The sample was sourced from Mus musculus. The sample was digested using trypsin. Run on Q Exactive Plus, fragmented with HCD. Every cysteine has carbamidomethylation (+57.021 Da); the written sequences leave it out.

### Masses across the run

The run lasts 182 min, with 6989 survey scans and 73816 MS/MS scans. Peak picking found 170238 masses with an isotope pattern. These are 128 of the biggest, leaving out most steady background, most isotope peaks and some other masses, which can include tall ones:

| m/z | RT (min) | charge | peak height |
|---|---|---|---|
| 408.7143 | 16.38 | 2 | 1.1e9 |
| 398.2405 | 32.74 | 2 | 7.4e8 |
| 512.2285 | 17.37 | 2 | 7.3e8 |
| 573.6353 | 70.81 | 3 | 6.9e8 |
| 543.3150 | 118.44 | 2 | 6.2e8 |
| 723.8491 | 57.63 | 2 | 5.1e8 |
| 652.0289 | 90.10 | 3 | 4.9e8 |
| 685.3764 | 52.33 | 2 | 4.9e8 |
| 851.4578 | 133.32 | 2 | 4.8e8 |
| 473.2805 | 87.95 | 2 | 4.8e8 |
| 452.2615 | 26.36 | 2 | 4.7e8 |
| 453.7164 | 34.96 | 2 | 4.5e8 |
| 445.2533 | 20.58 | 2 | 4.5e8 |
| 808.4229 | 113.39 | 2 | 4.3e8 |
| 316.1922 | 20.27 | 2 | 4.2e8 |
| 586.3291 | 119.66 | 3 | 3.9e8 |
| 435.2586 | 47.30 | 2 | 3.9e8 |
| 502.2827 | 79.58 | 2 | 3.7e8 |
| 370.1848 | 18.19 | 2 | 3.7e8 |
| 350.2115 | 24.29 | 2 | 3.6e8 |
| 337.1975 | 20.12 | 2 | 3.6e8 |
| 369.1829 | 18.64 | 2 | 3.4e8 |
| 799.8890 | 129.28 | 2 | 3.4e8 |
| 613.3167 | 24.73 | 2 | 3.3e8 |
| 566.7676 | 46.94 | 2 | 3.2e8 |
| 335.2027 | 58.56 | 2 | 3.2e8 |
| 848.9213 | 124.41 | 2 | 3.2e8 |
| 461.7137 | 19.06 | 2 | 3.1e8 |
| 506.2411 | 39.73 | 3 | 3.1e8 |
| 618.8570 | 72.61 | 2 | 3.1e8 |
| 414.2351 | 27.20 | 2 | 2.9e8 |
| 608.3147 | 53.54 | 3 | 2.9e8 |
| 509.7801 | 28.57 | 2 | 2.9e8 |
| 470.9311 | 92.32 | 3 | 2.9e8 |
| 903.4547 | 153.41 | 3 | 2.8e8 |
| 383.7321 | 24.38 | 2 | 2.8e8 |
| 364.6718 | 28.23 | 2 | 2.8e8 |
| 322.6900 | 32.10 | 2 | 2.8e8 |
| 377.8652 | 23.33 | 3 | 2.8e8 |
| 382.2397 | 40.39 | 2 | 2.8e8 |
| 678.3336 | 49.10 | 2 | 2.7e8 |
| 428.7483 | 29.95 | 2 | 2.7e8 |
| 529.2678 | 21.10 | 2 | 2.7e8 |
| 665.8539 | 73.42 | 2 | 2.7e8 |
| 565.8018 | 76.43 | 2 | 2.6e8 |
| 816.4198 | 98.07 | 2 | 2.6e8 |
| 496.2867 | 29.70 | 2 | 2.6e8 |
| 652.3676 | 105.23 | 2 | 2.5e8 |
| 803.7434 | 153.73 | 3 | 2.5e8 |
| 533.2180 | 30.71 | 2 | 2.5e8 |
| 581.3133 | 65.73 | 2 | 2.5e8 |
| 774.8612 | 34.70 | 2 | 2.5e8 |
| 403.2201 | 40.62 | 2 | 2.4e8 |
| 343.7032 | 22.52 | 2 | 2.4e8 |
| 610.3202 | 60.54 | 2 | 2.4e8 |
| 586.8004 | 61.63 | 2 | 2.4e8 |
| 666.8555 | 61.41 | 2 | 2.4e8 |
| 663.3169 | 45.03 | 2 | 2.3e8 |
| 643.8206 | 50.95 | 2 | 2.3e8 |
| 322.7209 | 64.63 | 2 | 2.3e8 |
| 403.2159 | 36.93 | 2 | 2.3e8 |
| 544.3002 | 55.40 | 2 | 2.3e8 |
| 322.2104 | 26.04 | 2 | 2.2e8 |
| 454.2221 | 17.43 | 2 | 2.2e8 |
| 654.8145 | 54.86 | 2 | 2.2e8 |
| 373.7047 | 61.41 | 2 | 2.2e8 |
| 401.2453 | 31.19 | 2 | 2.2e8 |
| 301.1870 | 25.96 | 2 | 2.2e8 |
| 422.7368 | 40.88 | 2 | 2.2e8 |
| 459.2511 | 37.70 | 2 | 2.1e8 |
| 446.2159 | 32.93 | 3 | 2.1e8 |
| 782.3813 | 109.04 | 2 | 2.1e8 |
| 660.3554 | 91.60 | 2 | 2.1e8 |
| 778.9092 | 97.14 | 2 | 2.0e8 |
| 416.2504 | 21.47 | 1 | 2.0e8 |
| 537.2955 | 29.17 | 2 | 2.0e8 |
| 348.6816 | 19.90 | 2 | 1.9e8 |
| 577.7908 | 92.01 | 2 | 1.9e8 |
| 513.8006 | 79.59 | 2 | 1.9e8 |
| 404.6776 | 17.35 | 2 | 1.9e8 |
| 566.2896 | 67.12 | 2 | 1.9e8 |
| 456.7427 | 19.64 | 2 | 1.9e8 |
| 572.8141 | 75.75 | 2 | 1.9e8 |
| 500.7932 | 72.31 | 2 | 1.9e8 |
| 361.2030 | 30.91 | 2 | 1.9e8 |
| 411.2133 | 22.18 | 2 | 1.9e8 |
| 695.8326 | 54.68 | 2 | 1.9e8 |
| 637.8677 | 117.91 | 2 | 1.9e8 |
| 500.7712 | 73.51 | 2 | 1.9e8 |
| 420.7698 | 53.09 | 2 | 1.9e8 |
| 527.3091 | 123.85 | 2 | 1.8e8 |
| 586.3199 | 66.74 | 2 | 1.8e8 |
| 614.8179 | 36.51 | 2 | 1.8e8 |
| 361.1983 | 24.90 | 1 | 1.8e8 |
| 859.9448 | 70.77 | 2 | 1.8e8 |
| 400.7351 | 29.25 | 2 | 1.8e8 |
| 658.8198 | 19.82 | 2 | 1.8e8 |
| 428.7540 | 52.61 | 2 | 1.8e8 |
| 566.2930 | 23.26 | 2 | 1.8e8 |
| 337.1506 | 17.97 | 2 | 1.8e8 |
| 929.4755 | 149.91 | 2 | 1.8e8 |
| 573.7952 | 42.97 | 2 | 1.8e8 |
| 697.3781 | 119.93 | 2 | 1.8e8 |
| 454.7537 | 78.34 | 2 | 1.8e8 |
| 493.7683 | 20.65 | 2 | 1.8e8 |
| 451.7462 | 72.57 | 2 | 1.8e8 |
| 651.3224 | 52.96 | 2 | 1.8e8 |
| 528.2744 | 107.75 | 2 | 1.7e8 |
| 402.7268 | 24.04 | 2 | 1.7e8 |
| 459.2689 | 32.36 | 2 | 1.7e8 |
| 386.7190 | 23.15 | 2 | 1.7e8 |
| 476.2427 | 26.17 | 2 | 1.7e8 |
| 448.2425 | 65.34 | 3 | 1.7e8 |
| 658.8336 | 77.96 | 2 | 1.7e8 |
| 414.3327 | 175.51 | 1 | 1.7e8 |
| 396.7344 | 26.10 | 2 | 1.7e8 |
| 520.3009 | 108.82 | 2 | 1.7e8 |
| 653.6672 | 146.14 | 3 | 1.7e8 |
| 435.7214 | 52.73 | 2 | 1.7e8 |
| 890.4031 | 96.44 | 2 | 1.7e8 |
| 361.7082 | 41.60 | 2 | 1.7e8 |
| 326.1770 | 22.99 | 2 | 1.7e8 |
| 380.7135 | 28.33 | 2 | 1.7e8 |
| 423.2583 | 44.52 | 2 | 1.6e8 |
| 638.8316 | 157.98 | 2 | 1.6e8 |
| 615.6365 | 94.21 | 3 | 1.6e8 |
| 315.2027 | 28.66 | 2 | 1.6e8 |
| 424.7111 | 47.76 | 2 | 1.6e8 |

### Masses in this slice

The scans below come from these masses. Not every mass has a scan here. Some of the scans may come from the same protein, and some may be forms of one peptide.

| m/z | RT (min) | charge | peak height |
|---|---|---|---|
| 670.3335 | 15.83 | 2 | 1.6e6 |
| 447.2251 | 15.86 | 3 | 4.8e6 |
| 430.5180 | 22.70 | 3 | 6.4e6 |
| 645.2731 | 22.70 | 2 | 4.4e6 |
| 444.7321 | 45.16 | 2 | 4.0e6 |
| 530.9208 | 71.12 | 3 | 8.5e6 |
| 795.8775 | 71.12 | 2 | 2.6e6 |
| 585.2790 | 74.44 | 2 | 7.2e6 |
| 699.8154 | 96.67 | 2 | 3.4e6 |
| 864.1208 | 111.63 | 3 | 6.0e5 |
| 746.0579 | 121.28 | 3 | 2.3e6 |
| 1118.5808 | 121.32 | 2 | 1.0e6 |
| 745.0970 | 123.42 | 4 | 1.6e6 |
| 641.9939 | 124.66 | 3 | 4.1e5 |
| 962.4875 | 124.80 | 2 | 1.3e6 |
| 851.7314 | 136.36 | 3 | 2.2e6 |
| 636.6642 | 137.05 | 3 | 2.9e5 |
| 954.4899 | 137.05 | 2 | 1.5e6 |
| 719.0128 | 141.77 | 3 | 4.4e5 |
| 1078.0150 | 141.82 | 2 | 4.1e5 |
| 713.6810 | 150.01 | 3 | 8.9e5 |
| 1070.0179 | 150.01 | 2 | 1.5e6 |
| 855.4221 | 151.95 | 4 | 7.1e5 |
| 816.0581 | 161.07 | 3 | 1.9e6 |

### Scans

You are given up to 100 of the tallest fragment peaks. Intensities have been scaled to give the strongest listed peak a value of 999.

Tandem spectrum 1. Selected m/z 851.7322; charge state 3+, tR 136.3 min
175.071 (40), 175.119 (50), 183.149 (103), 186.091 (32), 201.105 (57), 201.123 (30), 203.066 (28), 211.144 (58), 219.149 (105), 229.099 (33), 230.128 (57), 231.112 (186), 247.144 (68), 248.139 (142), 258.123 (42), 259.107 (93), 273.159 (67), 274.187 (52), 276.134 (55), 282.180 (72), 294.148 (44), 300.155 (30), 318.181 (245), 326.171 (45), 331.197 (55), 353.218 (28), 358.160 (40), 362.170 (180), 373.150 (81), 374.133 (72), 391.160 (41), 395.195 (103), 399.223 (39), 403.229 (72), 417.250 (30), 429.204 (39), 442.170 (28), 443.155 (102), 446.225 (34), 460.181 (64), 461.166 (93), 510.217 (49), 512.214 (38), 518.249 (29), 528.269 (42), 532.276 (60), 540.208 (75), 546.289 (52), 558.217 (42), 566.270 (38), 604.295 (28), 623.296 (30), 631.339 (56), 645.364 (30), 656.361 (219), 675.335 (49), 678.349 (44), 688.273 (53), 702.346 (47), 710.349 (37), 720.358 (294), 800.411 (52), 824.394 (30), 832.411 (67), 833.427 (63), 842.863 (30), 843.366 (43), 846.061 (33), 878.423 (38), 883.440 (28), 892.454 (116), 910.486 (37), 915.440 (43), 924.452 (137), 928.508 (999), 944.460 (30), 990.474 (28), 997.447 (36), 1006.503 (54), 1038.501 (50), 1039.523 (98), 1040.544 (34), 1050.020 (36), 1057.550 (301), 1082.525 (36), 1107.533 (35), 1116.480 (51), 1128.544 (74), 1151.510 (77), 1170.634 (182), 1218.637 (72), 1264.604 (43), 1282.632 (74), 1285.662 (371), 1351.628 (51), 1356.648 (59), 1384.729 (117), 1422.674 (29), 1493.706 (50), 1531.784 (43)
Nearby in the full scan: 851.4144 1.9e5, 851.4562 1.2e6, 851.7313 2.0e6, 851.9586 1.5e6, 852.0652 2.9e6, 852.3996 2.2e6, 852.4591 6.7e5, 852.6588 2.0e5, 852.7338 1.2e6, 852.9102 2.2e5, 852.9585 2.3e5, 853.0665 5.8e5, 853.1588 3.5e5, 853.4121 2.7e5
Peak identities:
mz,ion
294.148,y2 +M(+15.99)K
395.195,y3 +T
510.217,y4 +D
720.358,y6 +PL
1282.632,y12
710.349,y13++ +H
832.411,y15++ +PF
924.452,y17++ +PS
1038.501,y19++ +PM
276.134,b2 +QF
391.160,b3 +D
331.197,y3-CH4SO
446.225,y4-CH4SO
656.361,y6-CH4SO
702.346,y6-H2O
532.276,y9-H2O++
1218.637,y12-CH4SO
678.349,y13-CH4SO++
800.411,y15-CH4SO++
892.454,y17-CH4SO++
915.440,y17-H2O++
1006.503,y19-CH4SO++
258.123,b2-H2O
259.107,b2-NH3
373.150,b3-H2O
374.133,b3-NH3
460.181,b4-H2O
461.166,b4-NH3
558.217,b5-NH3
688.273,b6-H2O
1116.480,b10-H2O
248.139,a2
846.061,parent-NH3+++
326.171,PLD internal
566.270,PSPFH internal
623.296,PSPFHG internal
Suggested sequence: QFDSPMPSPFHGGSFTLPLDTM(+15.99)K (prob. 99%)
From: Microtubule-associated protein 2 (Map2, P20357)
Probably co-isolated: AVFVDLEPTVIDEVR (2+, m/z 851.46): y1 175.119, y2 274.187, b3 318.181, y3 403.229, b4 417.250, y5 631.339, b6 645.364, y8 928.508, y9 1057.550, y10 1170.634, y11 1285.662, y12 1384.729

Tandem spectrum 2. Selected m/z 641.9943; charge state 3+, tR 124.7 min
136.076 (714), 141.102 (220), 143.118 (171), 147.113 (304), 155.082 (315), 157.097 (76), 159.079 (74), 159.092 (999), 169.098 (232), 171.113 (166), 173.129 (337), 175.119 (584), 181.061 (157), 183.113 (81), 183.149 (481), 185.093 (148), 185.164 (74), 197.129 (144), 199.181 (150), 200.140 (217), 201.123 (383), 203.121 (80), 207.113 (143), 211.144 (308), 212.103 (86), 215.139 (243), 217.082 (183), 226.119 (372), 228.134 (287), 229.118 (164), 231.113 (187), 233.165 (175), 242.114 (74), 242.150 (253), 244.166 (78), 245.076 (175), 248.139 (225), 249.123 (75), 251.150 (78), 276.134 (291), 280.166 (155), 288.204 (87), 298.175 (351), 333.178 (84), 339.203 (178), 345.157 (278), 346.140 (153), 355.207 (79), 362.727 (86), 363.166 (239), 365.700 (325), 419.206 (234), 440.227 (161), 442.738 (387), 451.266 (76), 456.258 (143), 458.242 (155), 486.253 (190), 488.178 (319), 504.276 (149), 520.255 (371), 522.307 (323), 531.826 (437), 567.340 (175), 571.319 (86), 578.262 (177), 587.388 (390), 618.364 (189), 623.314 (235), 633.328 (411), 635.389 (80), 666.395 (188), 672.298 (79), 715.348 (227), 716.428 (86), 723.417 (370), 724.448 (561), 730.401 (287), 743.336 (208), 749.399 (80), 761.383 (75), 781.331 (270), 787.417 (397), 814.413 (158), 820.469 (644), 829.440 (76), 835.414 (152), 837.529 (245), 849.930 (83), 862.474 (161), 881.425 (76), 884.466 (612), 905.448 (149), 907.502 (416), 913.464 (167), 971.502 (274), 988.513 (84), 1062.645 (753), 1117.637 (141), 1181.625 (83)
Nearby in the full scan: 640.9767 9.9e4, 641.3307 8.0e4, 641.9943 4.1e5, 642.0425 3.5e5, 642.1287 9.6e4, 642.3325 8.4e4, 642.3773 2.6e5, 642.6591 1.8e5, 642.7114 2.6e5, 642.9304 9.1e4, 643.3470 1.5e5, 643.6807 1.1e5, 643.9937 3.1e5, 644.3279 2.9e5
Peak identities:
mz,ion
175.119,y1 +R
419.206,y3 +PM(+15.99)
520.255,y4 +T
730.401,y6 +PL
365.700,y6++
787.417,y7 +G
884.466,y8 +P
442.738,y8++
971.502,y9 +S
486.253,y9++
1181.625,y11 +PI
245.076,b2 +DE
488.178,b4 +WG
672.298,b6 +LA
743.336,b7 +A
355.207,y3-CH4SO
456.258,y4-CH4SO
666.395,y6-CH4SO
723.417,y7-CH4SO
820.469,y8-CH4SO
907.502,y9-CH4SO
1117.637,y11-CH4SO
217.082,a2
242.114,SPG internal
242.150,GLA internal
280.166,PIS-H2O internal
298.175,PIS internal
159.092,imm(W)
Suggested sequence: DEWGLAAPISPGPLTPM(+15.99)R (prob. 99%)
From: Microtubule-associated protein 2 (Map2, P20357)
Probably co-isolated: APGPGLAQGLPQLHSLVLR (3+, m/z 642.04): b2 169.098, b3 226.119, y2 288.204, y5 587.388, y6 724.448, b9 749.399, y7 837.529, b10 862.474, y9 1062.645

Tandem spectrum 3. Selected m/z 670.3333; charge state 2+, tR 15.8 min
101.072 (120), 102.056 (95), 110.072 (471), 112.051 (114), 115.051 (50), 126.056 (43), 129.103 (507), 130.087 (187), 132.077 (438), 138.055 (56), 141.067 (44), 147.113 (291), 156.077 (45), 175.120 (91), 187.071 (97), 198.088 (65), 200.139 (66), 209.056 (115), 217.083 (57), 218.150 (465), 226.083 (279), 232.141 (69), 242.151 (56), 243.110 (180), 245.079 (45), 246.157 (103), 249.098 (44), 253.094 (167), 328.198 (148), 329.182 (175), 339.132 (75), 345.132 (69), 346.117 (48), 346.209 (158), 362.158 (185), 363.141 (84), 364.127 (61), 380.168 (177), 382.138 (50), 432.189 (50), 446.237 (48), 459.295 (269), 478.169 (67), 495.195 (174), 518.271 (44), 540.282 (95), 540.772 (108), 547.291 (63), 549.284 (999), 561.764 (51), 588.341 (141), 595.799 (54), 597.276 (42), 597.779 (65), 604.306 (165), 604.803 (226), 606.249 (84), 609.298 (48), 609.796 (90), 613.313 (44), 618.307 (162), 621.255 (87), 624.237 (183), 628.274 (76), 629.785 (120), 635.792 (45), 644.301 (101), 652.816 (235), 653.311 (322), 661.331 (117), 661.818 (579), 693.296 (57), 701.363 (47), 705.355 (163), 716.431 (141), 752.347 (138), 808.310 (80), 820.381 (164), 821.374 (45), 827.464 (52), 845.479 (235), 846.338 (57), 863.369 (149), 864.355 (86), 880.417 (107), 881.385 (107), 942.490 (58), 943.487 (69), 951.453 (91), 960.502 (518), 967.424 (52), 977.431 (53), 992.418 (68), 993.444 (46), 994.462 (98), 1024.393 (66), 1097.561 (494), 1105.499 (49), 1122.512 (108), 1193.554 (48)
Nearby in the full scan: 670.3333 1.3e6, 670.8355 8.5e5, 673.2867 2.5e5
Peak identities:
mz,ion
147.113,y1 +K
218.150,y2 +A
346.209,y3 +Q
459.295,y4 +L
588.341,y5 +E
716.431,y6 +K
845.479,y7 +E
960.502,y8 +D
1097.561,y9 +H
549.284,y9++
613.313,y10++ +Q
243.110,b2 +NQ
380.168,b3 +H
495.195,b4 +D
624.237,b5 +E
881.385,b7 +KE
994.462,b8 +L
1122.512,b9 +Q
561.764,b9++
1193.554,b10 +A
597.276,b10++
129.103,y1-H2O
130.087,y1-NH3
200.139,y2-H2O
328.198,y3-H2O
329.182,y3-NH3
827.464,y7-H2O
942.490,y8-H2O
540.282,y9-H2O++
540.772,y9-NH3++
604.306,y10-H2O++
604.803,y10-NH3++
226.083,b2-NH3
362.158,b3-H2O
363.141,b3-NH3
478.169,b4-NH3
863.369,b7-H2O
864.355,b7-NH3
432.189,b7-H2O++
977.431,b8-NH3
1105.499,b9-NH3
661.331,parent-H2O++
661.818,parent-NH3++
217.083,DE-CO internal
242.151,LQ internal
245.079,DE internal
253.094,HD internal
364.127,HDE-H2O internal
382.138,HDE internal
101.072,imm(Q)
102.056,imm(E)
110.072,imm(H)
Suggested sequence: NQHDEKELQAK (prob. 99%)
From: Microtubule-associated protein 2 (Map2, P20357)

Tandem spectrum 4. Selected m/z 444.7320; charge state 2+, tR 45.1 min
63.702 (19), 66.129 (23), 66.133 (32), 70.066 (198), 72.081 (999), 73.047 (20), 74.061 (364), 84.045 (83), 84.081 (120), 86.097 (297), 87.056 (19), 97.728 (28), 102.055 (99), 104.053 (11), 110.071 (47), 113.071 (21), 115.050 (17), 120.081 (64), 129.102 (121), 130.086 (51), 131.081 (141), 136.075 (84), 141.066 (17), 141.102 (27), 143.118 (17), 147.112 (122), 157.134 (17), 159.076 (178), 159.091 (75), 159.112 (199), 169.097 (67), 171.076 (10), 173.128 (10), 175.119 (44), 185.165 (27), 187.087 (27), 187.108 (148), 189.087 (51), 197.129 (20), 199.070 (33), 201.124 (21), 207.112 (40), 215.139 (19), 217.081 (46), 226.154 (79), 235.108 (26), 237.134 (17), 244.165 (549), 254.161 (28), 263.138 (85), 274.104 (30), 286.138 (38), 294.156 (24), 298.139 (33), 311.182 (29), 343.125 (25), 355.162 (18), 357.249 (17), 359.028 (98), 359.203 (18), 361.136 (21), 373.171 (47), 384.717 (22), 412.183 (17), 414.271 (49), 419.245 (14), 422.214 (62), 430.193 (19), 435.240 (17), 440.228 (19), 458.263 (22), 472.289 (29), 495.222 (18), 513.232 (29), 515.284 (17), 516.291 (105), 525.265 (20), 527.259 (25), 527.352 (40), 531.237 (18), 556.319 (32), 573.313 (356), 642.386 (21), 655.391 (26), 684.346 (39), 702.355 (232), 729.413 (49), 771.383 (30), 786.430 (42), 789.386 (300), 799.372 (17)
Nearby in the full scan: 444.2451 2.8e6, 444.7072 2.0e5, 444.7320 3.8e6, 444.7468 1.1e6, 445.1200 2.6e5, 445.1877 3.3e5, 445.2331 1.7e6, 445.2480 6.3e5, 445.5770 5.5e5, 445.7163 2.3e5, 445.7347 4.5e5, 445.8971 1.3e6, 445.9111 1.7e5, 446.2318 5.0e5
Peak identities:
mz,ion
263.138,y2 +PF
516.291,y4 +PR
573.313,y5 +G
702.355,y6 +E
789.386,y7 +S
187.108,b2 +VS
373.171,b4 +EG
684.346,y6-H2O
771.383,y7-H2O
169.097,b2-H2O
298.139,b3-H2O
355.162,b4-H2O
159.112,a2
189.087,SE-CO internal
199.070,SE-H2O internal
217.081,SE internal
254.161,PR internal
274.104,SEG internal
311.182,GPR internal
70.066,imm(P)
72.081,imm(V)
84.045,imm(E-H2O)
102.055,imm(E)
120.081,imm(F)
Suggested sequence: VSEGPRPF (prob. 99%)
From: Microtubule-associated protein 2 (Map2, P20357)

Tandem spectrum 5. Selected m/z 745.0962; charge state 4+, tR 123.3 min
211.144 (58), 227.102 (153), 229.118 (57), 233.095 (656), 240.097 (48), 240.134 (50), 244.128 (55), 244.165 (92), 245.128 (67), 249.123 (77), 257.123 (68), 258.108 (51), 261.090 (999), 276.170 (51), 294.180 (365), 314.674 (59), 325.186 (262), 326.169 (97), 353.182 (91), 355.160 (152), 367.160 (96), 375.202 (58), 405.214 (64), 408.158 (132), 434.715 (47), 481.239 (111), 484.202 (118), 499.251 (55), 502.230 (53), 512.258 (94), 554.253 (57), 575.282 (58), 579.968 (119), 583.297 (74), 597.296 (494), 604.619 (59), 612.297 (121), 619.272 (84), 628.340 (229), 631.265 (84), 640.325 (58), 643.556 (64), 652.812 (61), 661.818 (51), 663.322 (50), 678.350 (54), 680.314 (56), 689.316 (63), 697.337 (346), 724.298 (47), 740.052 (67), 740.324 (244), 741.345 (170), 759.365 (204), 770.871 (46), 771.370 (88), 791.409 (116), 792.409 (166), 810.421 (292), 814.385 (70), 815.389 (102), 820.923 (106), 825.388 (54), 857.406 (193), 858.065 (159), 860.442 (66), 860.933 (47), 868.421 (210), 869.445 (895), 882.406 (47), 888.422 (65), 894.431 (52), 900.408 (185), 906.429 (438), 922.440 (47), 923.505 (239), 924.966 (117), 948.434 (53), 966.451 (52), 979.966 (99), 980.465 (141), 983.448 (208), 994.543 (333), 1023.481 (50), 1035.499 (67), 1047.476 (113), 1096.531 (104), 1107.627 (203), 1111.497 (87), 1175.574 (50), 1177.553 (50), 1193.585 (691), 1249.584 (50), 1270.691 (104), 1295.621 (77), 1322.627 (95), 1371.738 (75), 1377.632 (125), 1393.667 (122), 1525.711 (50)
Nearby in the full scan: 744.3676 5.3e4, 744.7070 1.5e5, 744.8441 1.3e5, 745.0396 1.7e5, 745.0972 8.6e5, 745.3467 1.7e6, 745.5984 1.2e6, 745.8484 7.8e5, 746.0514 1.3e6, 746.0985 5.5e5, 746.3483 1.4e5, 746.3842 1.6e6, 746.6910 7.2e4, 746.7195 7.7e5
Peak identities:
mz,ion
294.180,y2 +FK
740.324,y6
868.421,y7 +K
434.715,y7++
983.448,y8 +D
1096.531,y9 +L
1193.585,y10 +P
597.296,y10++
1322.627,y11 +E
661.818,y11++
1393.667,y12 +A
697.337,y12++
770.871,y13++ +F
814.385,y14++ +S
906.429,y16++ +PS
604.619,y16+++
979.966,y17++ +F
857.406,y22+++
261.090,b2 +ME
408.158,b3 +F
276.170,y2-H2O
405.214,y3-H2O
1175.574,y10-H2O
652.812,y11-H2O++
1035.499,y18-NH3++
233.095,a2
211.144,PL internal
227.102,PE internal
229.118,LD internal
240.097,EQ-H2O internal
244.128,DK internal
245.128,FP internal
258.108,EQ internal
326.169,PLD internal
355.160,PEQ internal
484.202,PEQE internal
502.230,FPEQ internal
612.297,PEQEK internal
619.272,PSSFAE internal
640.325,PLDKGE internal
759.365,PEQEKF internal
980.465,y17++ M+1
Suggested sequence: MEFPEQEKFPSSFAEPLDKGEMEFK (prob. 99%)
From: Microtubule-associated protein 2 (Map2, P20357)

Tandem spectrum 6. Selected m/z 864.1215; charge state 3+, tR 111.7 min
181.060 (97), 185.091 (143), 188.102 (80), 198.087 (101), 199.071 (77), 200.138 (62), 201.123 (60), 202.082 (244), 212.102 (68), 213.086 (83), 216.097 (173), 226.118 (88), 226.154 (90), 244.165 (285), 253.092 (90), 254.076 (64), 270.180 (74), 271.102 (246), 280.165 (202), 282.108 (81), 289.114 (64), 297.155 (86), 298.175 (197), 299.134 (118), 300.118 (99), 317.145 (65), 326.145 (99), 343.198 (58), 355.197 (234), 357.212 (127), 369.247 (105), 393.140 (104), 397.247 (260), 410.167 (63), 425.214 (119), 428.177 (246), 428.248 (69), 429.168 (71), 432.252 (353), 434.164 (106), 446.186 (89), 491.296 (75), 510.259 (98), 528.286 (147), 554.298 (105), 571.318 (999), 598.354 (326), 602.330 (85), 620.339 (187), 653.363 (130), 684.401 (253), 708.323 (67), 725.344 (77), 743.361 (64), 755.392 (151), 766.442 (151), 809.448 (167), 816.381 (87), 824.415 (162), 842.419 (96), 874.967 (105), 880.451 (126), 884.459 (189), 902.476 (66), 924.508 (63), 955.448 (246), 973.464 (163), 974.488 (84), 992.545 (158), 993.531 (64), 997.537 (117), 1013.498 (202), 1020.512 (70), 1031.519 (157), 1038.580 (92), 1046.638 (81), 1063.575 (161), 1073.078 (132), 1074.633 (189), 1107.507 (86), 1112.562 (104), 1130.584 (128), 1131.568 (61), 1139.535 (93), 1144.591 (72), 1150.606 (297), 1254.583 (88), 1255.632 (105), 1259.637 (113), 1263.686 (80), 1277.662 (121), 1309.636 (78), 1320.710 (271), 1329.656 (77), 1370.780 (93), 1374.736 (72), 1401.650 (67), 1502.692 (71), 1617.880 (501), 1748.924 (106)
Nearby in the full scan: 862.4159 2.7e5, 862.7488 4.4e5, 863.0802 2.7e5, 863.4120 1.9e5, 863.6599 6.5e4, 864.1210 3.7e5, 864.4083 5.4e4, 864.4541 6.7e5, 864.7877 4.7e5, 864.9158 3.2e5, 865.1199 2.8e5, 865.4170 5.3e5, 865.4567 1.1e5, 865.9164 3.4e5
Peak identities:
mz,ion
244.165,y2 +PK
598.354,y5 +PKE
766.442,y7 +PA
432.252,y8++ +P
992.545,y9 +E
1063.575,y10 +A
1150.606,y11 +S
1263.686,y12 +L
1320.710,y13 +G
1617.880,y16 +PSI
809.448,y16++
1748.924,y17 +M
874.967,y17++
924.508,y18++ +V
1073.078,y21++ +PSI
216.097,b2 +QS
317.145,b3 +T
446.186,b4 +E
743.361,b7 +PSI
842.419,b8 +V
973.464,b9 +M
226.154,y2-H2O
355.197,y3-H2O
198.087,b2-H2O
199.071,b2-NH3
299.134,b3-H2O
300.118,b3-NH3
428.177,b4-H2O
725.344,b7-H2O
824.415,b8-H2O
955.448,b9-H2O
1139.535,b11-H2O
1309.636,b13-H2O
188.102,a2
185.091,PS internal
201.123,SI internal
280.165,PSI-H2O internal
298.175,PSI internal
491.296,PPAPK internal
528.286,PSIVM internal
620.339,PPAPKE internal
Suggested sequence: QSTEPSIVMPSIGLSAEPPAPKEPK (prob. 99%)
From: Microtubule-associated protein 2 (Map2, P20357)

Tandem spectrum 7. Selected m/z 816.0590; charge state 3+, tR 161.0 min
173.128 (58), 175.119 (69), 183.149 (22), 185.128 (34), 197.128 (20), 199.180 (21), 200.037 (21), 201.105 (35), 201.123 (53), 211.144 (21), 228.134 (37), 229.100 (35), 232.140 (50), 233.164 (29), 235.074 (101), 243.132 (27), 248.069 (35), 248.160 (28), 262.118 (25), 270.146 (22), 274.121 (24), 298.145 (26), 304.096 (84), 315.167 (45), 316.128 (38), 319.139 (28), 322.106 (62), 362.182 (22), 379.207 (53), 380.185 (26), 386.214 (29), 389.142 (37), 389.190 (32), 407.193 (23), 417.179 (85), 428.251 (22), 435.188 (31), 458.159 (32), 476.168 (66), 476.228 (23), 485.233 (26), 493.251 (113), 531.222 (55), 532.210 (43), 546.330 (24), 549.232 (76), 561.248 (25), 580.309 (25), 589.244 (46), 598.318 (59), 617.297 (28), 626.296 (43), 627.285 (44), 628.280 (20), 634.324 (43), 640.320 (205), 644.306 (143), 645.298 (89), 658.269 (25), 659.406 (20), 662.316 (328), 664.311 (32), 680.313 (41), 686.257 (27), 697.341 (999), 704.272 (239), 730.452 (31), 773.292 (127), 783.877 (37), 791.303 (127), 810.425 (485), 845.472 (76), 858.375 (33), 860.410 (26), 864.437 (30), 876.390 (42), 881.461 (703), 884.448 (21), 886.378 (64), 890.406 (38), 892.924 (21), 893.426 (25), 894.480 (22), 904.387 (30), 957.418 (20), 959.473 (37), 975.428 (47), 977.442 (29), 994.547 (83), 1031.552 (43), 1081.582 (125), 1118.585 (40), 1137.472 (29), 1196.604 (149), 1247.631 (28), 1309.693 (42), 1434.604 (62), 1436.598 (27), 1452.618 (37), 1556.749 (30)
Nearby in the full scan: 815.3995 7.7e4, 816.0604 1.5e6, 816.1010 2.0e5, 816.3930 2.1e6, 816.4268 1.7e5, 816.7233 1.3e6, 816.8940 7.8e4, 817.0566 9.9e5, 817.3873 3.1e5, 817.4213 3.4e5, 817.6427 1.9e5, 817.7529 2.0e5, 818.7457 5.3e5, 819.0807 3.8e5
Peak identities:
mz,ion
175.119,y1 +R
232.140,y2 +G
379.207,y3 +F
493.251,y4 +N
640.320,y5 +F
697.341,y6 +G
810.425,y7 +L
881.461,y8 +A
994.547,y9 +I
1081.582,y10 +S
1196.604,y11 +D
1309.693,y12 +L
1556.749,y14 +SC
892.924,y16++ +PM
235.074,b2 +SM(+15.99)
322.106,b3 +S
435.188,b4 +I
549.232,b5 +N
662.316,b6 +L
890.406,b8 +PM
977.442,b9 +S
1137.472,b10 +C
1452.618,b13 +LDS
362.182,y3-NH3
476.228,y4-NH3
680.313,y6-NH3
864.437,y8-NH3
304.096,b3-H2O
417.179,b4-H2O
485.233,b5-CH4SO
531.222,b5-H2O
532.210,b5-NH3
598.318,b6-CH4SO
644.306,b6-H2O
1434.604,b13-H2O
407.193,a4
634.324,a6
173.128,SI-CO internal
183.149,LP-CO internal
185.128,IA internal
201.105,PM-CO internal
201.123,SI internal
211.144,LP internal
228.134,IN internal
229.100,PM internal
248.069,SC internal
262.118,FN internal
274.121,CL internal
315.167,SIN internal
319.139,GFN internal
428.251,SINL internal
589.244,PMSCL internal
704.272,PMSCLD internal
893.426,y16++ M+1
Suggested sequence: SM(+15.99)SINLPMSCLDSIALGFNFGR (prob. 99%)
From: Microtubule-associated protein 2 (Map2, P20357)

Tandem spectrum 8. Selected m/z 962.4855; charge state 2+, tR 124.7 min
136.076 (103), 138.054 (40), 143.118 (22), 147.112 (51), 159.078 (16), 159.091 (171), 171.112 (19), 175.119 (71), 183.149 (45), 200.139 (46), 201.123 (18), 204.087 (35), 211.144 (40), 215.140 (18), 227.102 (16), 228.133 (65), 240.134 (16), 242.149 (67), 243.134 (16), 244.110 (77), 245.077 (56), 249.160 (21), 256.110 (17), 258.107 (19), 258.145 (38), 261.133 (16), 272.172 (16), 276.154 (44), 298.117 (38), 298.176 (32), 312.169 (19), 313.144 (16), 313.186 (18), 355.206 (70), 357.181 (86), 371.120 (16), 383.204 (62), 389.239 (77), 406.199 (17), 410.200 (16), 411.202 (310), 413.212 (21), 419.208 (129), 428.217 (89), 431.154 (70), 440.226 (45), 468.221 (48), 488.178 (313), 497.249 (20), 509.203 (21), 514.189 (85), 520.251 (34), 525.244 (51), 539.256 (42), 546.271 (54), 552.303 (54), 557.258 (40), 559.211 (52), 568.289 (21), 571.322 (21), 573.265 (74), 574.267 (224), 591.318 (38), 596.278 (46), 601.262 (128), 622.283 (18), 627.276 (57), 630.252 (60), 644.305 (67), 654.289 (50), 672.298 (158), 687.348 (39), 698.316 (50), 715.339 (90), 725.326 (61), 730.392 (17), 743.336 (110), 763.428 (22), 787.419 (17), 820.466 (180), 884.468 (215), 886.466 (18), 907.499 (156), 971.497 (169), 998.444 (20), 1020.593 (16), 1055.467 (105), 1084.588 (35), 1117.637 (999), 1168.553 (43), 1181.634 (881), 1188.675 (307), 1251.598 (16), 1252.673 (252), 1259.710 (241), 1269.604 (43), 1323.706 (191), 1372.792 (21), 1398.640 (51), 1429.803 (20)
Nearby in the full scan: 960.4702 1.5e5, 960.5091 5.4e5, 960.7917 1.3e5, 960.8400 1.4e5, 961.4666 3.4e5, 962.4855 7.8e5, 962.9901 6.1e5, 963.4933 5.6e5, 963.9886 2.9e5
Same neutral mass as scan 2, in a different charge state and at about the same time. Recurring here: that scan's y1, y3, y4, y6, y7, y8, y9 and y11.
Peak identities:
mz,ion
175.119,y1 +R
419.208,y3 +PM(+15.99)
520.251,y4 +T
730.392,y6 +PL
787.419,y7 +G
884.468,y8 +P
971.497,y9 +S
1084.588,y10 +I
1181.634,y11 +P
591.318,y11++
1252.673,y12 +A
1323.706,y13 +A
245.077,b2 +DE
431.154,b3 +W
488.178,b4 +G
601.262,b5 +L
672.298,b6 +A
743.336,b7 +A
355.206,y3-CH4SO
820.466,y8-CH4SO
907.499,y9-CH4SO
1117.637,y11-CH4SO
1188.675,y12-CH4SO
1259.710,y13-CH4SO
1372.792,y14-CH4SO
654.289,b6-H2O
725.326,b7-H2O
573.265,a5
644.305,a6
715.339,a7
240.134,AAP internal
242.149,GLA internal
298.176,PIS internal
313.186,GLAA internal
159.091,imm(W)
Suggested sequence: DEWGLAAPISPGPLTPM(+15.99)R (prob. 99%)
From: Microtubule-associated protein 2 (Map2, P20357)

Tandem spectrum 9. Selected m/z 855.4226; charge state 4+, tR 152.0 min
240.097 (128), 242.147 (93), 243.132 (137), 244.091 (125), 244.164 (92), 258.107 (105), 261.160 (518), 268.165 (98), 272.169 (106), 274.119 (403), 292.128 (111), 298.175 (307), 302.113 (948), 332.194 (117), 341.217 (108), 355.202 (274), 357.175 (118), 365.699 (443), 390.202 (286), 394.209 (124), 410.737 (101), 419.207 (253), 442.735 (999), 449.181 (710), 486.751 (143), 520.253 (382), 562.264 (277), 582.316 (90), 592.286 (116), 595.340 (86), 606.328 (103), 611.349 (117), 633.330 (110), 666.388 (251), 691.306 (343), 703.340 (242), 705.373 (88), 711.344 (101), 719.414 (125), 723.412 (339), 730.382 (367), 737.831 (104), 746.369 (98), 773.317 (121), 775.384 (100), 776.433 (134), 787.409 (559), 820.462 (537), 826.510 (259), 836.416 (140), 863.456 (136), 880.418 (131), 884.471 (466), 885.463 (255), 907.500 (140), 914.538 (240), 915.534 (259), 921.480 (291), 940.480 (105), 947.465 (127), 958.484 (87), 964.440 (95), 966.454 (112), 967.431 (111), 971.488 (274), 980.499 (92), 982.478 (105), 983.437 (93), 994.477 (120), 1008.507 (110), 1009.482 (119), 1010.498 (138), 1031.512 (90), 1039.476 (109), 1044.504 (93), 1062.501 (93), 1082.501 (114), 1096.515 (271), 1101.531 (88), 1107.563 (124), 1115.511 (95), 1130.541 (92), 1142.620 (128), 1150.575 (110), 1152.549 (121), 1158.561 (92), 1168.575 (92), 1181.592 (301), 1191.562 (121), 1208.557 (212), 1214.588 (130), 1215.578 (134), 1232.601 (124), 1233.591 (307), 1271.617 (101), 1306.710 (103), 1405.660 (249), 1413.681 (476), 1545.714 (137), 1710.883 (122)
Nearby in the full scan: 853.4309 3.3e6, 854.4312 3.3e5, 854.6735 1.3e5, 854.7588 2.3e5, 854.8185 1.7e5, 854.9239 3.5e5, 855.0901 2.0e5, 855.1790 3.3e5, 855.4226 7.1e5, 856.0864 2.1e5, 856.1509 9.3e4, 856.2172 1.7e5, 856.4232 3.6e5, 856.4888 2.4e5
Peak identities:
mz,ion
419.207,y3 +PM(+15.99)R
520.253,y4 +T
633.330,y5 +L
730.382,y6 +P
365.699,y6++
787.409,y7 +G
394.209,y7++
884.471,y8 +P
442.735,y8++
971.488,y9 +S
302.113,b2 +DW
449.181,b3 +F
562.264,b4 +I
691.306,b5 +E
1082.501,b18++
666.388,y6-CH4SO
723.412,y7-CH4SO
820.462,y8-CH4SO
410.737,y8-CH4SO++
907.500,y9-CH4SO
582.316,y11-H2O++
1214.588,b21-NH3++
274.119,a2
242.147,GLA internal
268.165,GPL internal
298.175,PIS internal
390.202,FIE internal
Suggested sequence: DWFIEMPTESKKDEWGLAAPISPGPLTPM(+15.99)R isolated at M+3 (prob. 90%)
From: Microtubule-associated protein 2 (Map2, P20357)

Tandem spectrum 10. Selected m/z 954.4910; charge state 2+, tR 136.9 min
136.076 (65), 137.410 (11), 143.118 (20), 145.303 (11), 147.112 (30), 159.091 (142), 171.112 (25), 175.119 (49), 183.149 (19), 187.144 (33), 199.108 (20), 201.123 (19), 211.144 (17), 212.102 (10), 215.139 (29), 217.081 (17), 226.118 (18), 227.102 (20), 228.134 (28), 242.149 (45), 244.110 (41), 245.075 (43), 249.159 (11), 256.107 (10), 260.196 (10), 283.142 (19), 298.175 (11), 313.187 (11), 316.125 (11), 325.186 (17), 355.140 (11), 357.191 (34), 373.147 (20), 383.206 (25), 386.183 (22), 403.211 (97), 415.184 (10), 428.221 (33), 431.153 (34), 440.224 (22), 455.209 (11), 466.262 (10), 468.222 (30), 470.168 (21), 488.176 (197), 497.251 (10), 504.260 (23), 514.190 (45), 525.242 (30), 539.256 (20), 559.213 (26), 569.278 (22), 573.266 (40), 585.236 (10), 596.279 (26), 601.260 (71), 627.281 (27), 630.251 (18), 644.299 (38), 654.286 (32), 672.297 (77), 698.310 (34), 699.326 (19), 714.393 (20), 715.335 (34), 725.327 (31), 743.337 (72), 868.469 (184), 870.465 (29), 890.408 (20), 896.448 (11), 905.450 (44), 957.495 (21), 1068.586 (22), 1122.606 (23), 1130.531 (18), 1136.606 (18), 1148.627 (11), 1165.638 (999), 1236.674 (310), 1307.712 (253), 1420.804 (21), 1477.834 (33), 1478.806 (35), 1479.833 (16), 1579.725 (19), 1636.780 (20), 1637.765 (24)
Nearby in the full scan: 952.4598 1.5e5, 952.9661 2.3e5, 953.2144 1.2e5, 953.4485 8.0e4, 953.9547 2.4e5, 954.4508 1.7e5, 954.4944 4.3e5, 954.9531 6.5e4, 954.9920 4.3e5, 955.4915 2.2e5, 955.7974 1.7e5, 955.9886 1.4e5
Relative to scan 8, this peptide measures about 15.99 Da lighter. Shared peaks include that scan's b2, b3, b4, b5, b6, b7 and y1. Shifted by that mass: that scan's y3 to 403.211, y4 to 504.260, y6 to 714.393, y8 to 868.469, y10 to 1068.586.
Peak identities:
mz,ion
175.119,y1 +R
403.211,y3 +PM
504.260,y4 +T
714.393,y6 +PL
868.469,y8 +PG
1068.586,y10 +IS
1165.638,y11 +P
1236.674,y12 +A
1307.712,y13 +A
1420.804,y14 +L
1477.834,y15 +G
245.075,b2 +DE
431.153,b3 +W
488.176,b4 +G
601.260,b5 +L
672.297,b6 +A
743.337,b7 +A
386.183,y3-NH3
470.168,b4-H2O
654.286,b6-H2O
725.327,b7-H2O
217.081,a2
573.266,a5
644.299,a6
715.335,a7
143.118,GL-CO internal
171.112,GL internal
183.149,PI-CO internal
187.144,LT-CO internal
199.108,TP internal
201.123,IS internal
211.144,PI internal
215.139,LT internal
242.149,GLA internal
244.110,WG internal
298.175,PIS internal
313.187,GLAA internal
355.140,EWG-H2O internal
357.191,WGL internal
373.147,EWG internal
466.262,PGPLT internal
159.091,imm(W)
Suggested sequence: DEWGLAAPISPGPLTPMR (prob. 99%)
From: Microtubule-associated protein 2 (Map2, P20357)

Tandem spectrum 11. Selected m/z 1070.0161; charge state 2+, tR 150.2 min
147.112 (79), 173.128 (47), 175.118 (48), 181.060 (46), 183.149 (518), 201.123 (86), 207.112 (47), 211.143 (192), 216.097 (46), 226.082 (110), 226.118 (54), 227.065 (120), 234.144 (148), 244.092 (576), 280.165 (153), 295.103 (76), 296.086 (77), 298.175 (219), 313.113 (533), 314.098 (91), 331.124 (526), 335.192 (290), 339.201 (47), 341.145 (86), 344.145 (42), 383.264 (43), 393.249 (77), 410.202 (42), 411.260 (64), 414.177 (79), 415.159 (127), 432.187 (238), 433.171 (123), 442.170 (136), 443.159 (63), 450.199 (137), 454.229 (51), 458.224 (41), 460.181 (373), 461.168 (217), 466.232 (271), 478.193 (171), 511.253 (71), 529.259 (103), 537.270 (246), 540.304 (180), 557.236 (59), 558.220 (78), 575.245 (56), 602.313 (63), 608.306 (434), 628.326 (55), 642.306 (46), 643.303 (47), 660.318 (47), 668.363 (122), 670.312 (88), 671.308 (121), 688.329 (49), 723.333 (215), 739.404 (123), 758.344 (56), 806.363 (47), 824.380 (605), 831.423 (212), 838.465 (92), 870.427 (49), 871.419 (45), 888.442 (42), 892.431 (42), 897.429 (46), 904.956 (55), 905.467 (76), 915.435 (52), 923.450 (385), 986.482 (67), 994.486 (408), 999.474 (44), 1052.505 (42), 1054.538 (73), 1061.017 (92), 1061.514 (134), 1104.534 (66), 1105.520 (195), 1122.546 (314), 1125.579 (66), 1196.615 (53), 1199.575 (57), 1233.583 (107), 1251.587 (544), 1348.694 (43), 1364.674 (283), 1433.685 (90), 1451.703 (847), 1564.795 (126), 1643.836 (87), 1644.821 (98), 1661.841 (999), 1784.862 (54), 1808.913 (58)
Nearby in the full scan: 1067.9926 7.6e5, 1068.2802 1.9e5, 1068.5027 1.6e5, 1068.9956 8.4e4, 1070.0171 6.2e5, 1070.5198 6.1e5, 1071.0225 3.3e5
Peak identities:
mz,ion
147.112,y1 +K
234.144,y2 +S
335.192,y3 +T
466.232,y4 +M
537.270,y5 +A
608.306,y6 +A
723.333,y7 +D
824.380,y8 +T
923.450,y9 +V
994.486,y10 +A
1122.546,y11 +Q
1251.587,y12 +E
1364.674,y13 +L
1451.703,y14 +S
1564.795,y15 +I
1661.841,y16 +P
831.423,y16++
1808.913,y17 +F
904.956,y17++
244.092,b2 +QD
331.124,b3 +S
478.193,b4 +F
575.245,b5 +P
688.329,b6 +I
888.442,b8 +SL
806.363,y8-H2O
1104.534,y11-H2O
1105.520,y11-NH3
1233.583,y12-H2O
1433.685,y14-H2O
1643.836,y16-H2O
1644.821,y16-NH3
226.082,b2-H2O
227.065,b2-NH3
313.113,b3-H2O
314.098,b3-NH3
460.181,b4-H2O
461.168,b4-NH3
557.236,b5-H2O
558.220,b5-NH3
671.308,b6-NH3
870.427,b8-H2O
871.419,b8-NH3
999.474,b9-H2O
216.097,a2
450.199,a4
1061.017,parent-H2O++
173.128,IS-CO internal
183.149,PI-CO internal
201.123,IS internal
211.143,PI internal
280.165,PIS-H2O internal
298.175,PIS internal
411.260,PISL internal
458.224,SLEQ internal
540.304,PISLE internal
668.363,PISLEQ internal
1061.514,parent-H2O++ M+1
Suggested sequence: QDSFPISLEQAVTDAAMTSK (prob. 99%)
From: Microtubule-associated protein 2 (Map2, P20357)

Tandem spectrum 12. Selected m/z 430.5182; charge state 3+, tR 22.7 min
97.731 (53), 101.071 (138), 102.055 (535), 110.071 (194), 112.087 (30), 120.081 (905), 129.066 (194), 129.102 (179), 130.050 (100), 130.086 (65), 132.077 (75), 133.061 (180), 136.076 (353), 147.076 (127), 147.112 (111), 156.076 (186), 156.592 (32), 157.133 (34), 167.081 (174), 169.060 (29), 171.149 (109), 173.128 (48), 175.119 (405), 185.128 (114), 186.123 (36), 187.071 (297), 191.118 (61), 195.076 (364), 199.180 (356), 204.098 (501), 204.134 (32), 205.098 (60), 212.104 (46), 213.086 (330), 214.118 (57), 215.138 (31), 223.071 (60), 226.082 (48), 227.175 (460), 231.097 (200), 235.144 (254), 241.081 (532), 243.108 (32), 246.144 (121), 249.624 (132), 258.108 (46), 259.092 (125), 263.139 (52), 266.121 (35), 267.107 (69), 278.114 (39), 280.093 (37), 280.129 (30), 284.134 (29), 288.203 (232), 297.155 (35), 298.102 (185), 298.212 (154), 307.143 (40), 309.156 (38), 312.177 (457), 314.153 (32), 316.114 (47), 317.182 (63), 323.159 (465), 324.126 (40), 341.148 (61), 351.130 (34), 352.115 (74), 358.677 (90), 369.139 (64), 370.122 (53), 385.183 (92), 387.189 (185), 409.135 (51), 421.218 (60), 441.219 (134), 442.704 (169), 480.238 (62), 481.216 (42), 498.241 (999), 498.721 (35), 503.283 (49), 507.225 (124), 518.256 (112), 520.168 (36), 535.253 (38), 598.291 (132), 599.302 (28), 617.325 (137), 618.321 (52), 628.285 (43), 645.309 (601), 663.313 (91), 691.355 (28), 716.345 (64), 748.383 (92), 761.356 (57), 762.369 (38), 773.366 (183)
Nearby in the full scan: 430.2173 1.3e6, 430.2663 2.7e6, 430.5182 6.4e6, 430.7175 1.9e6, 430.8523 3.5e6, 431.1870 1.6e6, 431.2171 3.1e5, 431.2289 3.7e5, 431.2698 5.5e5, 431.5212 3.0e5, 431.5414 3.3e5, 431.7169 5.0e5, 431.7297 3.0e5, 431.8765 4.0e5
Peak identities:
mz,ion
175.119,y1 +R
312.177,y2 +H
156.592,y2++
441.219,y3 +E
498.241,y4 +G
249.624,y4++
645.309,y5 +F
323.159,y5++
716.345,y6 +A
358.677,y6++
773.366,y7 +G
387.189,y7++
259.092,b2 +EE
481.216,y4-NH3
628.285,y5-NH3
314.153,y5-H2O++
442.704,y8-H2O++
507.225,y9-H2O++
241.081,b2-H2O
370.122,b3-H2O
102.055,a1
231.097,a2
101.071,GA-CO internal
129.066,GA internal
169.060,EG-H2O internal
187.071,EG internal
205.098,FG internal
258.108,EGA internal
267.107,EH internal
298.102,EEG-H2O internal
316.114,EEG internal
110.071,imm(H)
112.087,imm(R-NH3)
120.081,imm(F)
Suggested sequence: EEEEGAFGEHR (prob. 99%)
From: Microtubule-associated protein 2 (Map2, P20357)

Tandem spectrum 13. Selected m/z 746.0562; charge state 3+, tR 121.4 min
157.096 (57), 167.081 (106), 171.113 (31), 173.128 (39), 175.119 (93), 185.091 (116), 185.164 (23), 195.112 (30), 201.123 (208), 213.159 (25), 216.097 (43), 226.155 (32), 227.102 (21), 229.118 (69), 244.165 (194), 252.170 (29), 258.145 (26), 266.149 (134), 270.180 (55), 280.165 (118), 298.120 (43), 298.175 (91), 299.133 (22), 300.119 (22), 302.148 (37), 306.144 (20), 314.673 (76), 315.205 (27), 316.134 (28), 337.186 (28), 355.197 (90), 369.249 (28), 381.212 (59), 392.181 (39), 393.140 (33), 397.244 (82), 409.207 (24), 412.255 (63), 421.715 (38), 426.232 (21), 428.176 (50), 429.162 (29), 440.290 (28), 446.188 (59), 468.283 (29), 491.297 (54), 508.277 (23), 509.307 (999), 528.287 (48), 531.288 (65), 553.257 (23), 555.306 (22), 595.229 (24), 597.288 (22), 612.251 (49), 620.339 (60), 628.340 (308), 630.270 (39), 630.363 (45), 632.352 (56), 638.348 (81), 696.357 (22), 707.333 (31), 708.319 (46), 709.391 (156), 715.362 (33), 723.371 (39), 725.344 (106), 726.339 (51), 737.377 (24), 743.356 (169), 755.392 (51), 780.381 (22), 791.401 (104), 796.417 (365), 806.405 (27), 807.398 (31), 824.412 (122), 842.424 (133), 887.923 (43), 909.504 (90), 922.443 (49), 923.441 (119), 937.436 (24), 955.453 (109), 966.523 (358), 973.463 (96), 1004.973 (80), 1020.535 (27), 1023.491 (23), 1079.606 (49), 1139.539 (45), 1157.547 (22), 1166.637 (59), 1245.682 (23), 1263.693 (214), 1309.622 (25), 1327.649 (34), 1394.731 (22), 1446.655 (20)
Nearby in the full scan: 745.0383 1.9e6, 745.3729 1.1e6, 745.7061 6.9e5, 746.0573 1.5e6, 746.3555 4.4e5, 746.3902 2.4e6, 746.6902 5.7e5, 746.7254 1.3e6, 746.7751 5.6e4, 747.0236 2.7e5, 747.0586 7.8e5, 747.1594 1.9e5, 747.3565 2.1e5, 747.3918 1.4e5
Against scan 6, the neutral mass is about 354.20 Da lighter. Recurring here: scan 6's b2, b4, b7, b8, b9 and y2. Moved by the same mass: scan 6's y7 to 412.255 (y4 here), y9 to 638.348 (y6 here), y10 to 709.391 (y7 here), y11 to 796.417 (y8 here), y12 to 909.504 (y9 here).
Peak identities:
mz,ion
244.165,y2 +PK
315.205,y3 +A
412.255,y4 +P
509.307,y5 +P
638.348,y6 +E
709.391,y7 +A
355.197,y7++
796.417,y8 +S
909.504,y9 +L
966.523,y10 +G
1079.606,y11 +I
1166.637,y12 +S
1263.693,y13 +P
632.352,y13++
1394.731,y14 +M
216.097,b2 +QS
446.188,b4 +TE
630.270,b6 +PS
743.356,b7 +I
842.424,b8 +V
973.463,b9 +M
1157.547,b11 +PS
1327.649,b13 +IG
226.155,y2-H2O
298.175,y3-NH3
620.339,y6-H2O
1245.682,y13-H2O
299.133,b3-H2O
300.119,b3-NH3
428.176,b4-H2O
429.162,b4-NH3
725.344,b7-H2O
824.412,b8-H2O
955.453,b9-H2O
1139.539,b11-H2O
715.362,a7
157.096,PS-CO internal
167.081,PS-H2O internal
171.113,IG internal
173.128,SI-CO internal
185.091,PS internal
185.164,IV-CO internal
195.112,PP internal
201.123,SI internal
213.159,IV internal
227.102,EP internal
258.145,SIG internal
266.149,PPA internal
298.120,MPS-H2O internal
316.134,MPS internal
397.244,PSIV internal
468.283,PSIGL internal
528.287,PSIVM internal
Suggested sequence: QSTEPSIVMPSIGLSAEPPAPK (prob. 99%)
From: Microtubule-associated protein 2 (Map2, P20357)

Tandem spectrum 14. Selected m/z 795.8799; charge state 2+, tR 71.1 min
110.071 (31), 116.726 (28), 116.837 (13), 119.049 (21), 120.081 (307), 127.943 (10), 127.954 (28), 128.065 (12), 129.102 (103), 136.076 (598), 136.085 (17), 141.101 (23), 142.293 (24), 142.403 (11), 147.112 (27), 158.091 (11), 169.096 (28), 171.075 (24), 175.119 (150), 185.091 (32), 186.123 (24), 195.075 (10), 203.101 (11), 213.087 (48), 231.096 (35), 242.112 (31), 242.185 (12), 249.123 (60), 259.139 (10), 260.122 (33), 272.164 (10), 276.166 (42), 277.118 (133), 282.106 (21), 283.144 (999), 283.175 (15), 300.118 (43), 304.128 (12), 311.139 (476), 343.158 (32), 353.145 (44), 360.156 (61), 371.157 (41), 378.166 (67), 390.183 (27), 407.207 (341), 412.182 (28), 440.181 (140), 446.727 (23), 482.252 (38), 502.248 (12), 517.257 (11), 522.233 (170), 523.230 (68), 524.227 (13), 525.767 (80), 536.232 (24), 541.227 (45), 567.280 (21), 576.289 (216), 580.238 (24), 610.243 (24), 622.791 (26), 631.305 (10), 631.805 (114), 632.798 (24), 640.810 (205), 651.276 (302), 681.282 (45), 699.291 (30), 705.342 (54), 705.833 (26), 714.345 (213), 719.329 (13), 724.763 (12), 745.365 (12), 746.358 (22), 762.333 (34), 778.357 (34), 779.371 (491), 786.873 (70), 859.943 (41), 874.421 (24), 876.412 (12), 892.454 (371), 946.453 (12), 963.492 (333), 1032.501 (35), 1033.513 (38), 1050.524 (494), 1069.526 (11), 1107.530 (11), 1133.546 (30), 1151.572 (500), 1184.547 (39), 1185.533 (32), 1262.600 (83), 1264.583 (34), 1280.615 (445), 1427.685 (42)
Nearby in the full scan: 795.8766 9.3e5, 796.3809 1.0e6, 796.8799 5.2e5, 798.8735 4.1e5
Peak identities:
mz,ion
175.119,y1 +R
276.166,y2 +T
407.207,y3 +M
522.233,y4 +D
651.276,y5 +E
779.371,y6 +K
892.454,y7 +L
446.727,y7++
963.492,y8 +A
482.252,y8++
1050.524,y9 +S
525.767,y9++
1151.572,y10 +T
576.289,y10++
1280.615,y11 +E
640.810,y11++
1427.685,y12 +F
714.345,y12++
311.139,b2 +YF
440.181,b3 +E
541.227,b4 +T
699.291,b6 +SA
1069.526,b9 +LKE
1184.547,b10 +D
158.091,y1-NH3
259.139,y2-NH3
517.257,y9-NH3++
567.280,y10-H2O++
1262.600,y11-H2O
631.805,y11-H2O++
705.342,y12-H2O++
705.833,y12-NH3++
681.282,b6-H2O
283.144,a2
412.182,a3
786.873,parent-H2O++
203.101,ET-CO internal
213.087,ET-H2O internal
231.096,ET internal
242.112,TSA-H2O internal
242.185,LK internal
249.123,FE-CO internal
260.122,TSA internal
277.118,FE internal
360.156,FET-H2O internal
378.166,FET internal
120.081,imm(F)
136.076,imm(Y)
Suggested sequence: YFETSALKEDMTR (prob. 99%)
From: Microtubule-associated protein 2 (Map2, P20357)

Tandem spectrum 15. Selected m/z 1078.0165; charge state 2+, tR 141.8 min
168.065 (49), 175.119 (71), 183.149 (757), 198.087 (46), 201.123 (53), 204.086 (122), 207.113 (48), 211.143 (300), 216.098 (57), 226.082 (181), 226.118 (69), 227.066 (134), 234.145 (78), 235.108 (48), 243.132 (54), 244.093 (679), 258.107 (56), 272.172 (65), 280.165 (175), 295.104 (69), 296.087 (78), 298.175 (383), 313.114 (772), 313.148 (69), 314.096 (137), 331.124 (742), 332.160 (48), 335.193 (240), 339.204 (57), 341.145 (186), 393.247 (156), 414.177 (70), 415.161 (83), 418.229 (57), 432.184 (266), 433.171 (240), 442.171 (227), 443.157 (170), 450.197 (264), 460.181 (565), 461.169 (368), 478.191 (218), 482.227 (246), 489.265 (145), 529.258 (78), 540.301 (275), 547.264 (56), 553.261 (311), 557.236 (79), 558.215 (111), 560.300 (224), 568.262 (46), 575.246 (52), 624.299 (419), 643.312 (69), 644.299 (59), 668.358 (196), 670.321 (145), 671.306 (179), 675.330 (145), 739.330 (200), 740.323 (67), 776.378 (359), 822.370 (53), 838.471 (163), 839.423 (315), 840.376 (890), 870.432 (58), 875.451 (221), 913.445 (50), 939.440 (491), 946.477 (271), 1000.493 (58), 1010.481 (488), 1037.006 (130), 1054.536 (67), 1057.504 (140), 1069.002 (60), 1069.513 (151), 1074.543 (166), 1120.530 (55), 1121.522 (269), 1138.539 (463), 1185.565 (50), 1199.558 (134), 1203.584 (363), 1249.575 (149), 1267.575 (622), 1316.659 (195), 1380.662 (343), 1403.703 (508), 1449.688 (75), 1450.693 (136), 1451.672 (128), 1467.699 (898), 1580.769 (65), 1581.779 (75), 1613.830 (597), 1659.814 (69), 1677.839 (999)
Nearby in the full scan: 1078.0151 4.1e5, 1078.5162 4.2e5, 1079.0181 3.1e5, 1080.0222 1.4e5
Compared with scan 11, this peptide measures about 16.00 Da heavier. Recurring here: that scan's b2, b3, b4, b5, y2 and y3. Moved by the same mass: that scan's y4 to 482.227, y5 to 553.261, y6 to 624.299, y7 to 739.330, y8 to 840.376.
Peak identities:
mz,ion
234.145,y2 +SK
335.193,y3 +T
482.227,y4 +M(+15.99)
553.261,y5 +A
624.299,y6 +A
739.330,y7 +D
840.376,y8 +T
939.440,y9 +V
1010.481,y10 +A
1138.539,y11 +Q
1267.575,y12 +E
1380.662,y13 +L
1467.699,y14 +S
1580.769,y15 +I
1677.839,y16 +P
839.423,y16++
244.093,b2 +QD
331.124,b3 +S
478.191,b4 +F
575.246,b5 +P
418.229,y4-CH4SO
489.265,y5-CH4SO
560.300,y6-CH4SO
675.330,y7-CH4SO
776.378,y8-CH4SO
822.370,y8-H2O
875.451,y9-CH4SO
946.477,y10-CH4SO
1074.543,y11-CH4SO
1120.530,y11-H2O
1121.522,y11-NH3
1203.584,y12-CH4SO
1249.575,y12-H2O
1316.659,y13-CH4SO
1403.703,y14-CH4SO
1449.688,y14-H2O
1450.693,y14-NH3
1613.830,y16-CH4SO
1659.814,y16-H2O
226.082,b2-H2O
227.066,b2-NH3
313.114,b3-H2O
314.096,b3-NH3
460.181,b4-H2O
461.169,b4-NH3
557.236,b5-H2O
558.215,b5-NH3
670.321,b6-H2O
671.306,b6-NH3
870.432,b8-H2O
1199.558,b11-NH3
216.098,a2
450.197,a4
1069.002,parent-H2O++
1069.513,parent-NH3++
183.149,PI-CO internal
201.123,IS internal
207.113,SF-CO internal
211.143,PI internal
235.108,SF internal
243.132,LE internal
258.107,EQ internal
280.165,PIS-H2O internal
298.175,PIS internal
332.160,SFP internal
540.301,PISLE internal
668.358,PISLEQ internal
1581.779,y15 M+1
Suggested sequence: QDSFPISLEQAVTDAAM(+15.99)TSK (prob. 99%)
From: Microtubule-associated protein 2 (Map2, P20357)

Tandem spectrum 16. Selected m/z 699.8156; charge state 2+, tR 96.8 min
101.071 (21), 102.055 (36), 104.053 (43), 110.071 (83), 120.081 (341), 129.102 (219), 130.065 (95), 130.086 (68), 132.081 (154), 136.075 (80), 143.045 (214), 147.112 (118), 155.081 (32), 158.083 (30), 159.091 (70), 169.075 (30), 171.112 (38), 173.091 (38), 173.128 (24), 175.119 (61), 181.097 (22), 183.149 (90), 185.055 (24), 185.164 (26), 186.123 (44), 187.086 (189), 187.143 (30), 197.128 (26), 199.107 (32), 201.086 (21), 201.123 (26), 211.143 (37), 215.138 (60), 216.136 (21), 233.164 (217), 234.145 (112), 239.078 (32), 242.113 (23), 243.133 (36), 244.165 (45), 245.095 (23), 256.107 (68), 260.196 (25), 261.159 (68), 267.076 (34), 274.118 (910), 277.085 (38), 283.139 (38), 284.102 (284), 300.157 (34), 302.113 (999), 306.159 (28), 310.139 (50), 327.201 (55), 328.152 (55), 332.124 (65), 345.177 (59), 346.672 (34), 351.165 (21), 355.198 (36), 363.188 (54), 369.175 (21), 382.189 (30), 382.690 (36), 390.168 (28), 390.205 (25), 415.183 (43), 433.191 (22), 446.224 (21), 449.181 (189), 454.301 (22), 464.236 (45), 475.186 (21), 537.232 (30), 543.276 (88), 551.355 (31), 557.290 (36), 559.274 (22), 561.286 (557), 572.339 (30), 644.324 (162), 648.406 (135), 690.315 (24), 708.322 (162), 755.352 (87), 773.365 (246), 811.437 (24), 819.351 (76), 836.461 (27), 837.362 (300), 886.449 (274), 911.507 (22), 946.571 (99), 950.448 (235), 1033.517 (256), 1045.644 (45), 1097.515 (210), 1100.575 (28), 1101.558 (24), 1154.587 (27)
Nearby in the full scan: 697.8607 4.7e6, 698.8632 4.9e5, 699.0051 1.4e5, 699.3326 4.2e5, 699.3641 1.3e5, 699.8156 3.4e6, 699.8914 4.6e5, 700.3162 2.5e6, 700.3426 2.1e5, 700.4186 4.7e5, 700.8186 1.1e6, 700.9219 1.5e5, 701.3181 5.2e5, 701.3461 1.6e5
Peak identities:
mz,ion
147.112,y1 +K
234.145,y2 +S
363.188,y3 +E
464.236,y4 +T
561.286,y5 +P
708.322,y6 +M(+15.99)
837.362,y7 +E
950.448,y8 +I
1097.515,y9 +F
302.113,b2 +DW
449.181,b3 +F
129.102,y1-H2O
130.086,y1-NH3
216.136,y2-H2O
345.177,y3-H2O
446.224,y4-H2O
543.276,y5-H2O
644.324,y6-CH4SO
690.315,y6-H2O
773.365,y7-CH4SO
819.351,y7-H2O
886.449,y8-CH4SO
1033.517,y9-CH4SO
284.102,b2-H2O
274.118,a2
171.112,PT-CO internal
181.097,PT-H2O internal
199.107,PT internal
215.138,IE-CO internal
233.164,FI-CO internal
243.133,IE internal
245.095,M(+15.99)P internal
261.159,FI internal
277.085,EM(+15.99) internal
310.139,PTE-H2O internal
328.152,PTE internal
390.168,IEM(+15.99) internal
415.183,PTES internal
475.186,EM(+15.99)PT internal
537.232,FIEM(+15.99) internal
102.055,imm(E)
104.053,imm(M)
120.081,imm(F)
159.091,imm(W)
Suggested sequence: DWFIEM(+15.99)PTESK (prob. 99%)
From: Microtubule-associated protein 2 (Map2, P20357)

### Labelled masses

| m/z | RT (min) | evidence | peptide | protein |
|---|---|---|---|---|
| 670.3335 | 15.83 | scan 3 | NQHDEKELQAK | Map2 |
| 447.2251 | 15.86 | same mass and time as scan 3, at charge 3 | NQHDEKELQAK | Map2 |
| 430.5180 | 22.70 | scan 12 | EEEEGAFGEHR | Map2 |
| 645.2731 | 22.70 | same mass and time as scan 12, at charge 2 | EEEEGAFGEHR | Map2 |
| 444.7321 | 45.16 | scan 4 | VSEGPRPF | Map2 |
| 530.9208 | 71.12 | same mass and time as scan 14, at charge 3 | YFETSALKEDMTR | Map2 |
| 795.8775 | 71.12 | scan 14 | YFETSALKEDMTR | Map2 |
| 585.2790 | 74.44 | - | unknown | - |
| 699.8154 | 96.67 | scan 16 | DWFIEM(+15.99)PTESK | Map2 |
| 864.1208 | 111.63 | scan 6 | QSTEPSIVMPSIGLSAEPPAPKEPK | Map2 |
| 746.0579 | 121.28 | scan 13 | QSTEPSIVMPSIGLSAEPPAPK | Map2 |
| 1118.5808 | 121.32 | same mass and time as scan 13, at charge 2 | QSTEPSIVMPSIGLSAEPPAPK | Map2 |
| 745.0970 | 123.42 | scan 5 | MEFPEQEKFPSSFAEPLDKGEMEFK | Map2 |
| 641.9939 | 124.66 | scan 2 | DEWGLAAPISPGPLTPM(+15.99)R | Map2 |
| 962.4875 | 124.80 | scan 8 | DEWGLAAPISPGPLTPM(+15.99)R | Map2 |
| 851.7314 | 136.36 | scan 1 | QFDSPMPSPFHGGSFTLPLDTM(+15.99)K | Map2 |
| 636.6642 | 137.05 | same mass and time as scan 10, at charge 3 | DEWGLAAPISPGPLTPMR | Map2 |
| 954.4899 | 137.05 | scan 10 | DEWGLAAPISPGPLTPMR | Map2 |
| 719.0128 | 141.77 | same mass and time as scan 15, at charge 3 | QDSFPISLEQAVTDAAM(+15.99)TSK | Map2 |
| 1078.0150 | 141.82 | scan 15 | QDSFPISLEQAVTDAAM(+15.99)TSK | Map2 |
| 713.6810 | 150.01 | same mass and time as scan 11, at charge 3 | QDSFPISLEQAVTDAAMTSK | Map2 |
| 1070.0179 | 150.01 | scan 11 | QDSFPISLEQAVTDAAMTSK | Map2 |
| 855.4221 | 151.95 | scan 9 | DWFIEMPTESKKDEWGLAAPISPGPLTPM(+15.99)R isolated at M+3 | Map2 |
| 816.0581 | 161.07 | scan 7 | SM(+15.99)SINLPMSCLDSIALGFNFGR | Map2 |

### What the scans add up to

- Scans 1, 2, 3, 4, 5, 6, 7, 8, 9, 10, 11, 12, 13, 14, 15 and 16: 13 peptides of Microtubule-associated protein 2 (Map2, P20357). These scans cover residues 52-62, 159-183, 237-291, 306-328, 332-339, 494-513, 570-582, 611-621 and 700-721 of its 1828 residues.